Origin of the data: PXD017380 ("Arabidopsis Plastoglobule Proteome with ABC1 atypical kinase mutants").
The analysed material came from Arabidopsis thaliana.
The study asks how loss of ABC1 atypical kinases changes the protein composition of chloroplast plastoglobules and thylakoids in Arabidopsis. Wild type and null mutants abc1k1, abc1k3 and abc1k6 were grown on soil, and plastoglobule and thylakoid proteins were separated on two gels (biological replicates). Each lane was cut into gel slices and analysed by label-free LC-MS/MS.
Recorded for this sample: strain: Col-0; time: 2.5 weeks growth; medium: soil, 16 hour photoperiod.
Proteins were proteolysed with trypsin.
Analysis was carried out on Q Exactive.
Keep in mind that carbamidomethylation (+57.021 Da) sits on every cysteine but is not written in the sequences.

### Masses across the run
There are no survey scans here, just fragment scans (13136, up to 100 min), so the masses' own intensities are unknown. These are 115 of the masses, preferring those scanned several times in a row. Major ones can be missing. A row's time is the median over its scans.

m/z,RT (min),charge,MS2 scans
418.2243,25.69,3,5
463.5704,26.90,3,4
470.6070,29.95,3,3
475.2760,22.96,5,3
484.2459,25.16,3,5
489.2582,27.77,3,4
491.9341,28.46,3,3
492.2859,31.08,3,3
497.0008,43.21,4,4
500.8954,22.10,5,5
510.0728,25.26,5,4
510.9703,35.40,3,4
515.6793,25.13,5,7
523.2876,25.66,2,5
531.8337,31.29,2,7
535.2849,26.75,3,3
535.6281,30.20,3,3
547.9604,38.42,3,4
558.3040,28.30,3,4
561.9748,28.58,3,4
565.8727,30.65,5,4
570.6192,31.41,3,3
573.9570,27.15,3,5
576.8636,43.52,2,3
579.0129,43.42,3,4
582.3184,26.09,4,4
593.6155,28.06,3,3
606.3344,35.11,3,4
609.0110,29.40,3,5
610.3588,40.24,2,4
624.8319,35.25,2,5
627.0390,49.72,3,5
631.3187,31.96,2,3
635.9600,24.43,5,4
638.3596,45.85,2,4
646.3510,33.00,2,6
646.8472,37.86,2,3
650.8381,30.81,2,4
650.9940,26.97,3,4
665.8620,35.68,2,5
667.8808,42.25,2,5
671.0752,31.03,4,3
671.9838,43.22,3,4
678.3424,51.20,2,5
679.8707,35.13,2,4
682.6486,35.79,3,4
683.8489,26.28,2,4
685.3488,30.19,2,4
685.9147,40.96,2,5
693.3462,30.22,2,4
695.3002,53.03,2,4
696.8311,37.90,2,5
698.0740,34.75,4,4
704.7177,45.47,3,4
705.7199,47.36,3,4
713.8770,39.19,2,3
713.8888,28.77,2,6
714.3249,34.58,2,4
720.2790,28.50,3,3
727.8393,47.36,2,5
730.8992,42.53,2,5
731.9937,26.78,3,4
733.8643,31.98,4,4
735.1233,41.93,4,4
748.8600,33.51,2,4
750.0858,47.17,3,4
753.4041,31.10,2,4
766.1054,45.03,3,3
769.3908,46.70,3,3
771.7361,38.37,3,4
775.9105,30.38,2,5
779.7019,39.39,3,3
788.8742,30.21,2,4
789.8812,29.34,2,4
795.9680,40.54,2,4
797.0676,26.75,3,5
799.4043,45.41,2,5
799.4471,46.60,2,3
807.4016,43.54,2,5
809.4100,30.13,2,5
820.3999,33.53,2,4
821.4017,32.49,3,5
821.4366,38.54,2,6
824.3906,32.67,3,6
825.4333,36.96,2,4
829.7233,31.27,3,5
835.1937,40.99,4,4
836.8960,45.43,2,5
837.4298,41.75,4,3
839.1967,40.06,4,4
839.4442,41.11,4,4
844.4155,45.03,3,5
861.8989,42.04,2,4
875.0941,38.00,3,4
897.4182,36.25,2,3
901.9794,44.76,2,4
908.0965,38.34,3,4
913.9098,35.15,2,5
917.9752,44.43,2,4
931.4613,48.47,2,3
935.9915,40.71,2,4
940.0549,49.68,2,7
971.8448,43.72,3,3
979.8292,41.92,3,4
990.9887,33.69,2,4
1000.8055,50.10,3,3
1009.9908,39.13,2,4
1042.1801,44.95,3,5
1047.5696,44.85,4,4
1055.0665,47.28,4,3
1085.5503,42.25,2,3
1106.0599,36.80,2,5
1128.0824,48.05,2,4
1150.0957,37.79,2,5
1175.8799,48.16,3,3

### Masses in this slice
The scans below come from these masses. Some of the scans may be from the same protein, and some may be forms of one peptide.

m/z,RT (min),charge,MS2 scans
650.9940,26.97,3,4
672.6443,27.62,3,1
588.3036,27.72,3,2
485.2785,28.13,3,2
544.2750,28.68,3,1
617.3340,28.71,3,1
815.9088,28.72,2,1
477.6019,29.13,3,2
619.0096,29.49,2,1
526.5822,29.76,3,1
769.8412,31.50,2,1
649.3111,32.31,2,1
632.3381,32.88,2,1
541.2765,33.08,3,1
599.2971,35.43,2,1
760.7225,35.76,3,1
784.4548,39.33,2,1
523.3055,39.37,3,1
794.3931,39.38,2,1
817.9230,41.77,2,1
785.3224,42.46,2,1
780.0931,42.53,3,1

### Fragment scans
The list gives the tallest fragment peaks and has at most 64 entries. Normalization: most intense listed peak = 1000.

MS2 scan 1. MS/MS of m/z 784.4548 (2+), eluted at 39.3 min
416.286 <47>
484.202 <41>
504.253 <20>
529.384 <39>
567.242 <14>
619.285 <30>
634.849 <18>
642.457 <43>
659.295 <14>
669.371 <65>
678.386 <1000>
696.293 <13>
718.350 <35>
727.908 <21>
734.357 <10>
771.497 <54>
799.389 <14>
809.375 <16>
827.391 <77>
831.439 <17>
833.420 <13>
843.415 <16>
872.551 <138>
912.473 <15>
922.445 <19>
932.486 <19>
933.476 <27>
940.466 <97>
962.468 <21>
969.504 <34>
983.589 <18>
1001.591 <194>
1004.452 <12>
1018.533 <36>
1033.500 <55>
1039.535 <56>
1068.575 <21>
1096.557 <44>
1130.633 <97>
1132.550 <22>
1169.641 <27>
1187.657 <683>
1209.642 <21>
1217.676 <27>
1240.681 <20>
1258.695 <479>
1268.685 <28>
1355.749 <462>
Identified fragments: 416.286: y(4) | 642.457: y(6) +LL | 771.497: y(7) +E | 872.551: y(8) +T | 1001.591: y(9) +E | 1130.633: y(10) +E | 1187.657: y(11) +G | 1258.695: y(12) +A | 1355.749: y(13) +P | 727.908: y(14)^2 +V | 1039.535: b(10) | 983.589: y(9)-18 | 1169.641: y(11)-18 | 1240.681: y(12)-18 | 669.371: y(13)-18^2 | 484.202: int. PAGEE
Possible identities:
- LVPAGEETELLVGLK (confidence 99%)
Protein: Translocon-associated protein subunit alpha (At2g21160, P45434)
Further peaks fit a co-eluting peptide: ANTFVAEVM[Oxidation]SLDPR (2+), giving 734.357: y(6) | 833.420: y(7) | 962.468: y(8) | 1033.500: y(9)

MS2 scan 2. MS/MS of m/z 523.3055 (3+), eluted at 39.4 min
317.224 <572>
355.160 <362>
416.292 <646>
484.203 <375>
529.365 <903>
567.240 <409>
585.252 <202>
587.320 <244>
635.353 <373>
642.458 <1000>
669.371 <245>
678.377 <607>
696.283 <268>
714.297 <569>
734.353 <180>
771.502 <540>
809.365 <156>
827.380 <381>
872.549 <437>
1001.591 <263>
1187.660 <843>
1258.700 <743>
Same neutral mass as scan 1, in a different charge state and at about the same time. Shared peaks include that scan's y(4), y(6), y(7), y(8), y(9), y(11) and y(12).
Identified fragments: 317.224: y(3) +GLK | 416.292: y(4) +V | 642.458: y(6) +LL | 771.502: y(7) +E | 872.549: y(8) +T | 1001.591: y(9) +E | 1187.660: y(11) +GE | 1258.700: y(12) +A | 678.377: y(13)^2 +P | 669.371: y(13)-18^2 | 484.203: int. PAGEE | 585.252: int. PAGEET
Possible identities:
- LVPAGEETELLVGLK (confidence 99%)
Protein: Translocon-associated protein subunit alpha (At2g21160, P45434)

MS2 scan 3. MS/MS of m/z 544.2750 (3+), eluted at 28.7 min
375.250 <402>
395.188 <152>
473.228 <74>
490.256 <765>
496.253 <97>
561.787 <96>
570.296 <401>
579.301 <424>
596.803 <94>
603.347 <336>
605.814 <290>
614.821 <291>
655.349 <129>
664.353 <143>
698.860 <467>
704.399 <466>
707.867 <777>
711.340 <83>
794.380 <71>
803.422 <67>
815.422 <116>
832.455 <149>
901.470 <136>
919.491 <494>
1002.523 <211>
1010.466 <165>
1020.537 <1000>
Identified fragments: 490.256: y(4) | 603.347: y(5) +I | 704.399: y(6) +T | 832.455: y(7) +Q | 919.491: y(8) +S | 1020.537: y(9) +T | 579.301: y(10)^2 +H | 614.821: y(11)^2 +A | 664.353: y(12)^2 +V | 707.867: y(13)^2 +S | 815.422: y(7)-17 | 901.470: y(8)-18 | 1002.523: y(9)-18 | 570.296: y(10)-18^2 | 605.814: y(11)-18^2 | 655.349: y(12)-18^2 | 698.860: y(13)-18^2 | 1010.466: b(10)-18
Possible identities:
- DTSVAHTSQTIDSLR (confidence 99%)
Protein: Alanine-tRNA ligase (At2g45060, Q94AZ5)

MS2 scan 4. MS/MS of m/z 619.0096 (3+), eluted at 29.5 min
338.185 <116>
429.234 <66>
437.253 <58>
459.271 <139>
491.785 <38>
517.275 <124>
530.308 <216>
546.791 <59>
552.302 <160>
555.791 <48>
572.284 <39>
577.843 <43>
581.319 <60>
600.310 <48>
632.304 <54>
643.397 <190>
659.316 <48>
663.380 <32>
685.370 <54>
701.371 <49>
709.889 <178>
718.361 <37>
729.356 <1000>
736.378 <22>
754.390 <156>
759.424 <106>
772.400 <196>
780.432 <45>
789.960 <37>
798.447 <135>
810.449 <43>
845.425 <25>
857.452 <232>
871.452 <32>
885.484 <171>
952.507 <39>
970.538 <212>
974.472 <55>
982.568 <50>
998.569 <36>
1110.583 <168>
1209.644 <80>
Identified fragments: 517.275: y(4) | 632.304: y(5) +D | 729.356: y(6) +P | 857.452: y(7) +K | 429.234: y(7)^2 | 970.538: y(8) +L | 709.889: y(12)^2 | 759.424: y(13)^2 +V | 552.302: y(14)^3 +H | 581.319: y(15)^3 +S | 338.185: b(3) +LSH | 437.253: b(4) +V | 600.310: b(5) +Y | 701.371: b(6) +T | 772.400: b(7) +A | 885.484: b(8) +I | 998.569: b(9) +L | 754.390: b(7)-18
Possible identities:
- LSHVYTAILKPDNEVR (confidence 99%)
Protein: Calnexin homolog 1 (CNX1, P29402)

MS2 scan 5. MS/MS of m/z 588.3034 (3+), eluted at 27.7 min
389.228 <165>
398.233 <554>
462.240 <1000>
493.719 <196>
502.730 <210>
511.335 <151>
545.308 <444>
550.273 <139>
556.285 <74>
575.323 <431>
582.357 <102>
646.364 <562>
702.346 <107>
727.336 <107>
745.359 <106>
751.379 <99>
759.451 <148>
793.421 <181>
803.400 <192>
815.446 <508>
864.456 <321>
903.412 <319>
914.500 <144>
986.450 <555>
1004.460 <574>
Identified fragments: 462.240: y(4) | 575.323: y(5) +L | 646.364: y(6) +A | 759.451: y(7) +L | 903.412: b(9) | 1004.460: b(10) +T | 502.730: b(10)^2 | 914.500: y(9)-17 | 727.336: b(7)-18 | 986.450: b(10)-18 | 493.719: b(10)-18^2 | 550.273: b(11)-18^2
Possible identities:
- KEDPTSSSATLALPAM[Oxidation]K (confidence 90%)
Protein: Probable transcription factor At1g61730 (At1g61730, Q9SYA9)

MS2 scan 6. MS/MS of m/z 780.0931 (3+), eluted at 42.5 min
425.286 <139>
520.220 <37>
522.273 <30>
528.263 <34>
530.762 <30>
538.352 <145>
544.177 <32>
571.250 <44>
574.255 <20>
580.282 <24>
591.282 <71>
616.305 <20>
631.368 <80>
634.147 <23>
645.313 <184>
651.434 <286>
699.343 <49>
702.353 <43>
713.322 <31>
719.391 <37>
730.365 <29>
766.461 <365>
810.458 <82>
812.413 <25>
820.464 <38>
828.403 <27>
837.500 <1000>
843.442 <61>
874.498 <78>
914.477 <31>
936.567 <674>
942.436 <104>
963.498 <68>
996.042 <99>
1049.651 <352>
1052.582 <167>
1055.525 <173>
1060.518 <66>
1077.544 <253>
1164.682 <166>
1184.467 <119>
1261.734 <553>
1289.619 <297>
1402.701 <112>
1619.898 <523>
Identified fragments: 538.352: y(4) | 651.434: y(5) +L | 766.461: y(6) +D | 837.500: y(7) +A | 936.567: y(8) +V | 1049.651: y(9) +L | 1164.682: y(10) +D | 1261.734: y(11) +P | 631.368: y(11)^2 | 1619.898: y(14) +PFN | 810.458: y(14)^2 | 874.498: y(15)^2 +K | 996.042: y(17)^2 +NE | 1052.582: y(18)^2 +L | 591.282: b(5) | 963.498: b(8) +KPF | 1077.544: b(9) +N | 1289.619: b(11) +PD | 645.313: b(11)^2 | 1402.701: b(12) +L | 820.464: y(7)-17 | 574.255: b(5)-17 | 702.353: b(6)-17 | 1060.518: b(9)-17 | 530.762: b(9)-17^2 | 571.250: int. PFNPD
Possible identities:
- YALNEKPFNPDLVADLIHLR (confidence 99%)
Protein: Ribosomal RNA small subunit methyltransferase J (MAH20.10, Q93VT6)

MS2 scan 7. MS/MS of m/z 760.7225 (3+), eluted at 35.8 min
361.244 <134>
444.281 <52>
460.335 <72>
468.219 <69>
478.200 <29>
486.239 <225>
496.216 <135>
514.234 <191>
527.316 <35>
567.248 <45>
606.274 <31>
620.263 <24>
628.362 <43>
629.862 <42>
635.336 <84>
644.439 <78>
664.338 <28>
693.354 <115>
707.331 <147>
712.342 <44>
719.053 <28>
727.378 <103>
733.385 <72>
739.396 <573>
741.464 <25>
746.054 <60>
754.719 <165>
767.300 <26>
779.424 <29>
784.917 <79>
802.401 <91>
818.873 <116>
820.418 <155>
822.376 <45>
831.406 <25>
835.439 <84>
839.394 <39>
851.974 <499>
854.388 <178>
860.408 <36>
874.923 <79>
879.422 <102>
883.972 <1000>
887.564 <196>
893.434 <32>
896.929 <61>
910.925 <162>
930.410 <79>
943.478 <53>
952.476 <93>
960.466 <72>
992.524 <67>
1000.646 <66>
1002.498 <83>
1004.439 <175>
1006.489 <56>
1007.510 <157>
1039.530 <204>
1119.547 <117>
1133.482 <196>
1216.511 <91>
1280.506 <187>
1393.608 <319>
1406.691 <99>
Identified fragments: 361.244: y(3) +TLK | 644.439: y(6) +AIV | 887.564: y(8) +KD | 444.281: y(8)^2 | 1000.646: y(9) +I | 784.917: y(13)^2 | 835.439: y(14)^2 +T | 883.972: y(15)^2 +P | 1039.530: y(18)^2 +SSH | 693.354: y(18)^3 | 514.234: b(5) | 712.342: b(7) +PT | 1004.439: b(9) +YE | 1133.482: b(10) +E | 567.248: b(10)^2 | 1280.506: b(11) +M[Oxidation] | 1393.608: b(12) +I | 818.873: b(14)^2 +KD | 854.388: b(15)^2 +A | 910.925: b(16)^2 +I | 960.466: b(17)^2 +V | 741.464: y(7)-18 | 629.862: y(11)-18^2 | 851.974: y(15)-64^2 | 943.478: y(16)-18^2 | 496.216: b(5)-18 | 739.396: parent-64^3 | 754.719: parent-18^3 | 620.263: int. PTYEE | 767.300: int. PTYEEM[Oxidation]
Possible identities:
- TTSSHPTYEEM[Oxidation]IKDAIVTLK (confidence 99%)
Protein: Histone H1.2 (At2g30620, P26569)

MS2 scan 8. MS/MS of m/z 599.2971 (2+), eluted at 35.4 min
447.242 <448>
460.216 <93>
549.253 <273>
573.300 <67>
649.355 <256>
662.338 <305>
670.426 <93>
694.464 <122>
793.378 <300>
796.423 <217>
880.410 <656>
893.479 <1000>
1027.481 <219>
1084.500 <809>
Identified fragments: 549.253: y(5) | 662.338: y(6) +I | 793.378: y(7) +M | 880.410: y(8) +S | 1027.481: y(9) +F | 1084.500: y(10) +G
Possible identities:
- IGFSMISDAEK (confidence 99%)
Protein: Cysteine synthase 1 (OASA1, P47998)

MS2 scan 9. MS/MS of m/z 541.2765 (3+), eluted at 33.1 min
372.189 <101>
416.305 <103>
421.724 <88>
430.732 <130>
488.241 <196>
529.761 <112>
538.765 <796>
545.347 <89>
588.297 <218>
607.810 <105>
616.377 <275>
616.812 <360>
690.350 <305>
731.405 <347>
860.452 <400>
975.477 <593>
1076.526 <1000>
Identified fragments: 416.305: y(3) +KLR | 545.347: y(4) +E | 616.377: y(5) +A | 731.405: y(6) +D | 860.452: y(7) +E | 430.732: y(7)^2 | 975.477: y(8) +D | 488.241: y(8)^2 | 1076.526: y(9) +T | 538.765: y(9)^2 | 588.297: y(10)^2 +V | 616.812: y(11)^2 +G | 690.350: y(12)^2 +F | 421.724: y(7)-18^2 | 529.761: y(9)-18^2 | 607.810: y(11)-18^2 | 372.189: b(3)-18
Possible identities:
- EIFGVTDEDAEKLR (confidence 99%)
Protein: Ribosomal RNA small subunit methyltransferase J (MAH20.10, Q93VT6)

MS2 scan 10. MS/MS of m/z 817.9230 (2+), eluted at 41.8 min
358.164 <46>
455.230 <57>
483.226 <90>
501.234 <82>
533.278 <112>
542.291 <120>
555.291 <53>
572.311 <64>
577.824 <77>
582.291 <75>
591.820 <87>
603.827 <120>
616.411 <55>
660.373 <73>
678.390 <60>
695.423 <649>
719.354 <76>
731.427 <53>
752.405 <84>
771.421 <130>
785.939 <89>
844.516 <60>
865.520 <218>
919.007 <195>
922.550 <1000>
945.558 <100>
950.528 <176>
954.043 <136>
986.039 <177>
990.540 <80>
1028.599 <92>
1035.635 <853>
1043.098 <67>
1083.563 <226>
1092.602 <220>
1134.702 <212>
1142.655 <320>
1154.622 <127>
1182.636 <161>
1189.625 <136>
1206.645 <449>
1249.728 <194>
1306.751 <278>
Identified fragments: 616.411: y(5) | 731.427: y(6) +D | 844.516: y(7) +L | 945.558: y(8) +T | 1092.602: y(9) +M[Oxidation] | 1206.645: y(10) +N | 603.827: y(10)^2 | 660.373: y(11)^2 +L | 1028.599: y(9)-64 | 1189.625: y(10)-17
Possible identities:
- [Acetyl]-SDALNM[Oxidation]TLDEIVKK (confidence 99%)
Protein: THO complex subunit 4C (ALY3, Q94EH8)

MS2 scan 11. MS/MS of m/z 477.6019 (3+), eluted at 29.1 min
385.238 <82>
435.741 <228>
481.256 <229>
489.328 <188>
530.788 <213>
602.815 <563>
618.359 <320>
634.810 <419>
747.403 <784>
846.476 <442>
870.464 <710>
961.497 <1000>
Identified fragments: 618.359: y(5) | 747.403: y(6) +E | 846.476: y(7) +V | 961.497: y(8) +D | 481.256: y(8)^2 | 530.788: y(9)^2 +V | 602.815: y(11)^2 +GS
Possible identities:
- LIGSVDVEESVKR (confidence 99%)
Protein: Magnesium-chelatase subunit ChlD, chloroplastic (CHLD, Q9SJE1)

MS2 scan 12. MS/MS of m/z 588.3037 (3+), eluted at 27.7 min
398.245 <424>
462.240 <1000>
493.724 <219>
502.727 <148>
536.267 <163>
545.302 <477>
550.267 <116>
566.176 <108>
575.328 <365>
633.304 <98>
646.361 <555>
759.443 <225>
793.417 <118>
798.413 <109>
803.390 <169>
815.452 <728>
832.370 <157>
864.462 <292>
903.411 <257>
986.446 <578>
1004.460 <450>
Same precursor as scan 5 and at about the same time. Recurring here: scan 5's b(9), b(10), b(10)^2, y(4), y(5), y(6) and y(7).
Identified fragments: 462.240: y(4) | 575.328: y(5) +L | 646.361: y(6) +A | 759.443: y(7) +L | 832.370: b(8) | 903.411: b(9) +A | 1004.460: b(10) +T | 502.727: b(10)^2 | 398.245: y(4)-64 | 986.446: b(10)-18 | 493.724: b(10)-18^2 | 550.267: b(11)-18^2
Possible identities:
- KEDPTSSSATLALPAM[Oxidation]K (confidence 90%)
Protein: Probable transcription factor At1g61730 (At1g61730, Q9SYA9)

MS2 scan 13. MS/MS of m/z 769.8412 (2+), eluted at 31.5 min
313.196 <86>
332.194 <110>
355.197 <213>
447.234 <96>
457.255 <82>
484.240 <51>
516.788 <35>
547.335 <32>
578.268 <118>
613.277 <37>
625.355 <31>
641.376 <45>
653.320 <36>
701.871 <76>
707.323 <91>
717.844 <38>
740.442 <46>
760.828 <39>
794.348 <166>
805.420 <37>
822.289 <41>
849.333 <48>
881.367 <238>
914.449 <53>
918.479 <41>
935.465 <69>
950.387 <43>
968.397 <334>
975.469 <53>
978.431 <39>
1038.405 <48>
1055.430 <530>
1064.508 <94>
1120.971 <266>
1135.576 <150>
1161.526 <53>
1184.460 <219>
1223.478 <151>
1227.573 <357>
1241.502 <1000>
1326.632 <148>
Identified fragments: 332.194: y(3) +NAK | 578.268: y(5) +MD | 794.348: y(7) +SE | 881.367: y(8) +S | 968.397: y(9) +S | 1055.430: y(10) +S | 1184.460: y(11) +E | 1241.502: y(12) +G | 355.197: b(4) | 484.240: b(5) +E | 950.387: y(9)-18 | 1038.405: y(10)-17 | 1223.478: y(12)-18 | 760.828: parent-18^2
Possible identities:
- [Acetyl]-AALGESSSSEMDNAK (confidence 99%)
Protein: Alanine-tRNA ligase (At2g45060, Q94AZ5)

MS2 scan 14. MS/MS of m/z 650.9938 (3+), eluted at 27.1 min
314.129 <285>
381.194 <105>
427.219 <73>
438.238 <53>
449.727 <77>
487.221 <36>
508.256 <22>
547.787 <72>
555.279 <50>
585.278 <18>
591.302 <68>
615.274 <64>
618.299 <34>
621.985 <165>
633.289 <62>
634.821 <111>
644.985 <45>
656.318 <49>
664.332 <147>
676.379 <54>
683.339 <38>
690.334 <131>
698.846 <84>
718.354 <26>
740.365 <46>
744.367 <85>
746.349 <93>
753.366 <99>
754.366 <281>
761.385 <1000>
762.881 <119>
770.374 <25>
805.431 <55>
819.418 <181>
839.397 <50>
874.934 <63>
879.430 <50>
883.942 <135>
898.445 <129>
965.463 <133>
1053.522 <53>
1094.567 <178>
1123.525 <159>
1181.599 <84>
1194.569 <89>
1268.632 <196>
Identified fragments: 438.238: y(3) +YQK | 664.332: y(5) +PE | 761.385: y(6) +P | 381.194: y(6)^2 | 898.445: y(7) +H | 449.727: y(7)^2 | 1094.567: y(9) +PV | 547.787: y(9)^2 | 1181.599: y(10) +S | 591.302: y(10)^2 | 1268.632: y(11) +S | 634.821: y(11)^2 | 698.846: y(12)^2 +Q | 762.881: y(13)^2 +Q | 819.418: y(14)^2 +I | 883.942: y(15)^2 +E | 621.985: y(16)^3 +P | 427.219: b(4) | 555.279: b(5) +Q | 683.339: b(6) +Q | 770.374: b(7) +S | 1053.522: b(10) +SPV | 744.367: y(6)-17 | 690.334: y(12)-17^2 | 754.366: y(13)-17^2 | 874.934: y(15)-18^2 | 839.397: b(8)-18 | 644.985: parent-18^3 | 487.221: int. PPEY
Possible identities:
- SPEIQQSSPVHPPEYQK (confidence 99%)
Protein: Alanine-tRNA ligase (At2g45060, Q94AZ5)

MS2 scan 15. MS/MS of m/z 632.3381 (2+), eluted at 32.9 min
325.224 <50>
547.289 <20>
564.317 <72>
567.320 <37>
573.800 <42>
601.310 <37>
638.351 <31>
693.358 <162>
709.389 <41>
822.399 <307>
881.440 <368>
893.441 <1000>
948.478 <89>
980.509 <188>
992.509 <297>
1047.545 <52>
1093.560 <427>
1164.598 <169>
Identified fragments: 564.317: y(4) | 693.358: y(5) +E | 822.399: y(6) +E | 893.441: y(7) +A | 992.509: y(8) +V | 1093.560: y(9) +T | 547.289: y(9)^2 | 1164.598: y(10) +A | 573.800: y(10)-18^2
Possible identities:
- VATVAEEEFIR (confidence 99%)
Protein: Alanine-tRNA ligase (At2g45060, Q94AZ5)
Further peaks fit a co-eluting peptide: VALVGDAAGYVTK (2+), giving 567.320: y(5) | 638.351: y(6) | 709.389: y(7) | 881.440: y(9) | 980.509: y(10)

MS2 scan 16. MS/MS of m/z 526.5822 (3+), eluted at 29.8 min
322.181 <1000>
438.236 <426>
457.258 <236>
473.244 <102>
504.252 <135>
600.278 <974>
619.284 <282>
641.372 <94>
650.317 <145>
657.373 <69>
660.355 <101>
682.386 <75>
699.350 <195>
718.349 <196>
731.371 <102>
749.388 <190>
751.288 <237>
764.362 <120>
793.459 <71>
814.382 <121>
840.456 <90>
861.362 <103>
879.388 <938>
Identified fragments: 600.278: y(4) | 699.350: y(5) +V | 814.382: y(6) +D | 438.236: b(4) | 650.317: b(6) +PD | 764.362: b(7) +N | 879.388: b(8) +D
Possible identities:
- KPPDPDNDVYDFR (confidence 90%)
Protein: PLASTID TRANSCRIPTIONALLY ACTIVE protein 6, chloroplastic (PTAC6, Q9XI19)

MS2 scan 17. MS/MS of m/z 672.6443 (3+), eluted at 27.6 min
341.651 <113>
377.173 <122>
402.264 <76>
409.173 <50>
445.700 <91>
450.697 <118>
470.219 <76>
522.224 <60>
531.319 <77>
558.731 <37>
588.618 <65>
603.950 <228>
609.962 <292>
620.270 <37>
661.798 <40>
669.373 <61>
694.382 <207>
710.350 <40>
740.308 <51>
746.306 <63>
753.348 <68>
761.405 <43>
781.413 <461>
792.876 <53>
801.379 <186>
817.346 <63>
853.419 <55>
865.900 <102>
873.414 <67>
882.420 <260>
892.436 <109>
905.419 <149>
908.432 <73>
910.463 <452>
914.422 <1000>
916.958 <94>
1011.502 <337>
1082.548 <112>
Identified fragments: 531.319: y(5) | 694.382: y(6) +Y | 781.413: y(7) +S | 910.463: y(8) +E | 1011.502: y(9) +T | 1082.548: y(10) +A | 801.379: y(14)^2 | 865.900: y(15)^2 +E | 914.422: y(16)^2 +P | 892.436: y(8)-18 | 792.876: y(14)-17^2 | 905.419: y(16)-18^2 | 746.306: int. PEKDEM[Oxidation]
Possible identities:
- TSPEKDEM[Oxidation]ATESYEAAIK (confidence 99%)
Protein: Beta carbonic anhydrase 4 (BCA4, Q94CE4)

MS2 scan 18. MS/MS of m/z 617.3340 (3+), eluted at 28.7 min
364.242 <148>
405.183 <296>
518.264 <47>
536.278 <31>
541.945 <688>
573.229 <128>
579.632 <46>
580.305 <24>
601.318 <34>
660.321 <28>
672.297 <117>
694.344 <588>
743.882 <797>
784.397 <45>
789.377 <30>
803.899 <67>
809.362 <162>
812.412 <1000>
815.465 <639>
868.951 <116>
Identified fragments: 815.465: y(7) | 601.318: y(10)^2 +RDD | 694.344: y(12)^2 +GE | 743.882: y(13)^2 +V | 812.412: y(14)^2 +H | 541.945: y(14)^3 | 868.951: y(15)^2 +I | 518.264: b(9)^2 | 803.899: y(14)-17^2
Possible identities:
- IIHVGERDDPTTVIER (confidence 90%)
Protein: PLASTID TRANSCRIPTIONALLY ACTIVE protein 6, chloroplastic (PTAC6, Q9XI19)

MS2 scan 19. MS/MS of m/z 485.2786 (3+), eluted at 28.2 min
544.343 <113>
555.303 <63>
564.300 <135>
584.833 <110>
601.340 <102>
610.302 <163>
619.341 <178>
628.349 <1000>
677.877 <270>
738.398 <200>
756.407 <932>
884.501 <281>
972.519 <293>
Identified fragments: 756.407: y(6) | 884.501: y(7) +K | 584.833: y(10)^2 +GNL | 628.349: y(11)^2 +S | 677.877: y(12)^2 +V | 738.398: y(6)-18 | 619.341: y(11)-18^2 | 610.302: int. PDFLH
Possible identities:
- VVSGNLKPDFLHK (confidence 90%)
Protein: NADH-ubiquinone oxidoreductase chain 4 (ND4, P93313)

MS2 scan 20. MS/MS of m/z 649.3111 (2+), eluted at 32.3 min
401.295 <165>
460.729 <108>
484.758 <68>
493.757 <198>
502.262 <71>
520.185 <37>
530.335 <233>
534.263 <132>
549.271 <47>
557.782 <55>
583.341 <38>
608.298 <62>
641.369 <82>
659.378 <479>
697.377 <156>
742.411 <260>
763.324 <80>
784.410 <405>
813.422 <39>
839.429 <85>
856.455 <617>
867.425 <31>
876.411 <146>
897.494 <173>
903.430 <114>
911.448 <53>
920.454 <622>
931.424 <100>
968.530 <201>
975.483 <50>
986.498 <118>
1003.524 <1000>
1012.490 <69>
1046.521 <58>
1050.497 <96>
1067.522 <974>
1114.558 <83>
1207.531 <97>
Identified fragments: 401.295: y(3) +ILR | 530.335: y(4) +E | 659.378: y(5) +E | 920.454: y(7) +NM[Oxidation] | 460.729: y(7)^2 | 1067.522: y(8) +F | 534.263: y(8)^2 | 641.369: y(5)-18 | 742.411: y(6)-64 | 856.455: y(7)-64 | 903.430: y(7)-17 | 1003.524: y(8)-64 | 1050.497: y(8)-17
Possible identities:
- TEFNM[Oxidation]EEILR (confidence 99%)
Protein: Ribosomal RNA small subunit methyltransferase J (MAH20.10, Q93VT6)

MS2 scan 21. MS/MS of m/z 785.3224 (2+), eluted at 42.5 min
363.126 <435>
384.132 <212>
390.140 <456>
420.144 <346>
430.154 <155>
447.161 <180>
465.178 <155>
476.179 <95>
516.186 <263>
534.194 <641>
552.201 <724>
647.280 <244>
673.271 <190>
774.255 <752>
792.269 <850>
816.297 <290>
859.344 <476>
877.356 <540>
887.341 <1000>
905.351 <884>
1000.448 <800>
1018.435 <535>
Identified fragments: -
Possible identities: unidentified

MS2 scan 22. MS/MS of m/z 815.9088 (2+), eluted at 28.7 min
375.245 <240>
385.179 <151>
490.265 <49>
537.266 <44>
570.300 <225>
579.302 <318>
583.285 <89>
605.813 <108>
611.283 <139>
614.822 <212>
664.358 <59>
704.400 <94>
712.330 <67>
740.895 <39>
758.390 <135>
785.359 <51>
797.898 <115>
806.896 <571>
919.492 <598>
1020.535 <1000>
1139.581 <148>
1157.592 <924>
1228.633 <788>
Same neutral mass as scan 3, in a different charge state and at about the same time. The peaks in common include that scan's y(4), y(6), y(8), y(9), y(10)^2, y(11)^2 and y(12)^2.
Identified fragments: 490.265: y(4) | 704.400: y(6) +TI | 919.492: y(8) +SQ | 1020.535: y(9) +T | 1157.592: y(10) +H | 579.302: y(10)^2 | 1228.633: y(11) +A | 614.822: y(11)^2 | 664.358: y(12)^2 +V | 758.390: y(14)^2 +TS | 611.283: b(6) | 712.330: b(7) +T | 1139.581: y(10)-18 | 570.300: y(10)-18^2 | 605.813: y(11)-18^2 | 385.179: b(4)-18 | 583.285: a(6) | 806.896: parent-18^2
Possible identities:
- DTSVAHTSQTIDSLR (confidence 99%)
Protein: Alanine-tRNA ligase (At2g45060, Q94AZ5)

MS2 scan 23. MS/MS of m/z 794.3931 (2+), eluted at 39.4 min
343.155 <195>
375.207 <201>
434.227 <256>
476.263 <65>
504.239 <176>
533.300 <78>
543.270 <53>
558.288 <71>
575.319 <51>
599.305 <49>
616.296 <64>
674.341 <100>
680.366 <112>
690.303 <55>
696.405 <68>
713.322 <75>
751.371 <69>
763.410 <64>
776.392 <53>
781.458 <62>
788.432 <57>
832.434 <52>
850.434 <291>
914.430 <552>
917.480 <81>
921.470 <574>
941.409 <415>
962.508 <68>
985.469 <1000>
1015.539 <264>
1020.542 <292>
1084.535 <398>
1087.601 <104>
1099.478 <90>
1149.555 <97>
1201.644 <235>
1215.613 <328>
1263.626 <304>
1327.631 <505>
Identified fragments: 434.227: y(4) | 533.300: y(5) +V | 680.366: y(6) +F | 914.430: y(8) +SM[Oxidation] | 985.469: y(9) +A | 1084.535: y(10) +V | 1327.631: y(12) +NE | 375.207: b(3) +FLN | 504.239: b(4) +E | 674.341: b(6) +VA | 850.434: y(8)-64 | 921.470: y(9)-64 | 1020.542: y(10)-64 | 1263.626: y(12)-64
Possible identities:
- FLNEVASM[Oxidation]FVEASK (confidence 99%)
Protein: Probable transcription factor At1g61730 (At1g61730, Q9SYA9)

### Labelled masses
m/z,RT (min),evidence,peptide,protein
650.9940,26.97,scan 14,SPEIQQSSPVHPPEYQK,Alanine-tRNA ligase (Q94AZ5)
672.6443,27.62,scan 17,TSPEKDEM[Oxidation]ATESYEAAIK,BCA4
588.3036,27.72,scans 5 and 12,KEDPTSSSATLALPAM[Oxidation]K,At1g61730
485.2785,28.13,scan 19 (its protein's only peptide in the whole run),VVSGNLKPDFLHK,ND4 (rests on one peptide)
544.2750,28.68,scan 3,DTSVAHTSQTIDSLR,Alanine-tRNA ligase (Q94AZ5)
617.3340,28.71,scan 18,IIHVGERDDPTTVIER,PTAC6
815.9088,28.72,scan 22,DTSVAHTSQTIDSLR,Alanine-tRNA ligase (Q94AZ5)
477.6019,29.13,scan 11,LIGSVDVEESVKR,CHLD
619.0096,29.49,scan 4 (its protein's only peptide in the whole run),LSHVYTAILKPDNEVR,CNX1 (rests on one peptide)
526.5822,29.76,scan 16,KPPDPDNDVYDFR,PTAC6
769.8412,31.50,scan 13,[Acetyl]-AALGESSSSEMDNAK,Alanine-tRNA ligase (Q94AZ5)
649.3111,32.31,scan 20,TEFNM[Oxidation]EEILR,MAH20.10
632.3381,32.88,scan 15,VATVAEEEFIR,Alanine-tRNA ligase (Q94AZ5)
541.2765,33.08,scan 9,EIFGVTDEDAEKLR,MAH20.10
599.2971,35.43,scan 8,IGFSMISDAEK,OASA1
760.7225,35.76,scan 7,TTSSHPTYEEM[Oxidation]IKDAIVTLK,At2g30620
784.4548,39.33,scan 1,LVPAGEETELLVGLK,At2g21160
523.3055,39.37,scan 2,LVPAGEETELLVGLK,At2g21160
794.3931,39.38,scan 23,FLNEVASM[Oxidation]FVEASK,At1g61730
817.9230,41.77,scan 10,[Acetyl]-SDALNM[Oxidation]TLDEIVKK,ALY3
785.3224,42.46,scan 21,unassigned,-
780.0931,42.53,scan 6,YALNEKPFNPDLVADLIHLR,MAH20.10

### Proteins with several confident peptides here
- Scans 3, 13, 14, 15 and 22: 4 peptides of Alanine-tRNA ligase (At2g45060, Q94AZ5). These scans cover residues 2-33, 80-94 and 186-196 of its 272 residues.
- Scans 5, 12 and 23: 2 peptides of Probable transcription factor At1g61730 (At1g61730, Q9SYA9). These scans cover residues 107-123 and 357-370 of its 376 residues.
- Scans 6, 9 and 20: 3 peptides of Ribosomal RNA small subunit methyltransferase J (MAH20.10, Q93VT6). These scans cover residues 184-193, 198-217 and 290-303 of its 346 residues.
- Scans 16 and 18: 2 peptides of PLASTID TRANSCRIPTIONALLY ACTIVE protein 6, chloroplastic (PTAC6, Q9XI19). These scans cover residues 149-161 and 287-302 of its 328 residues.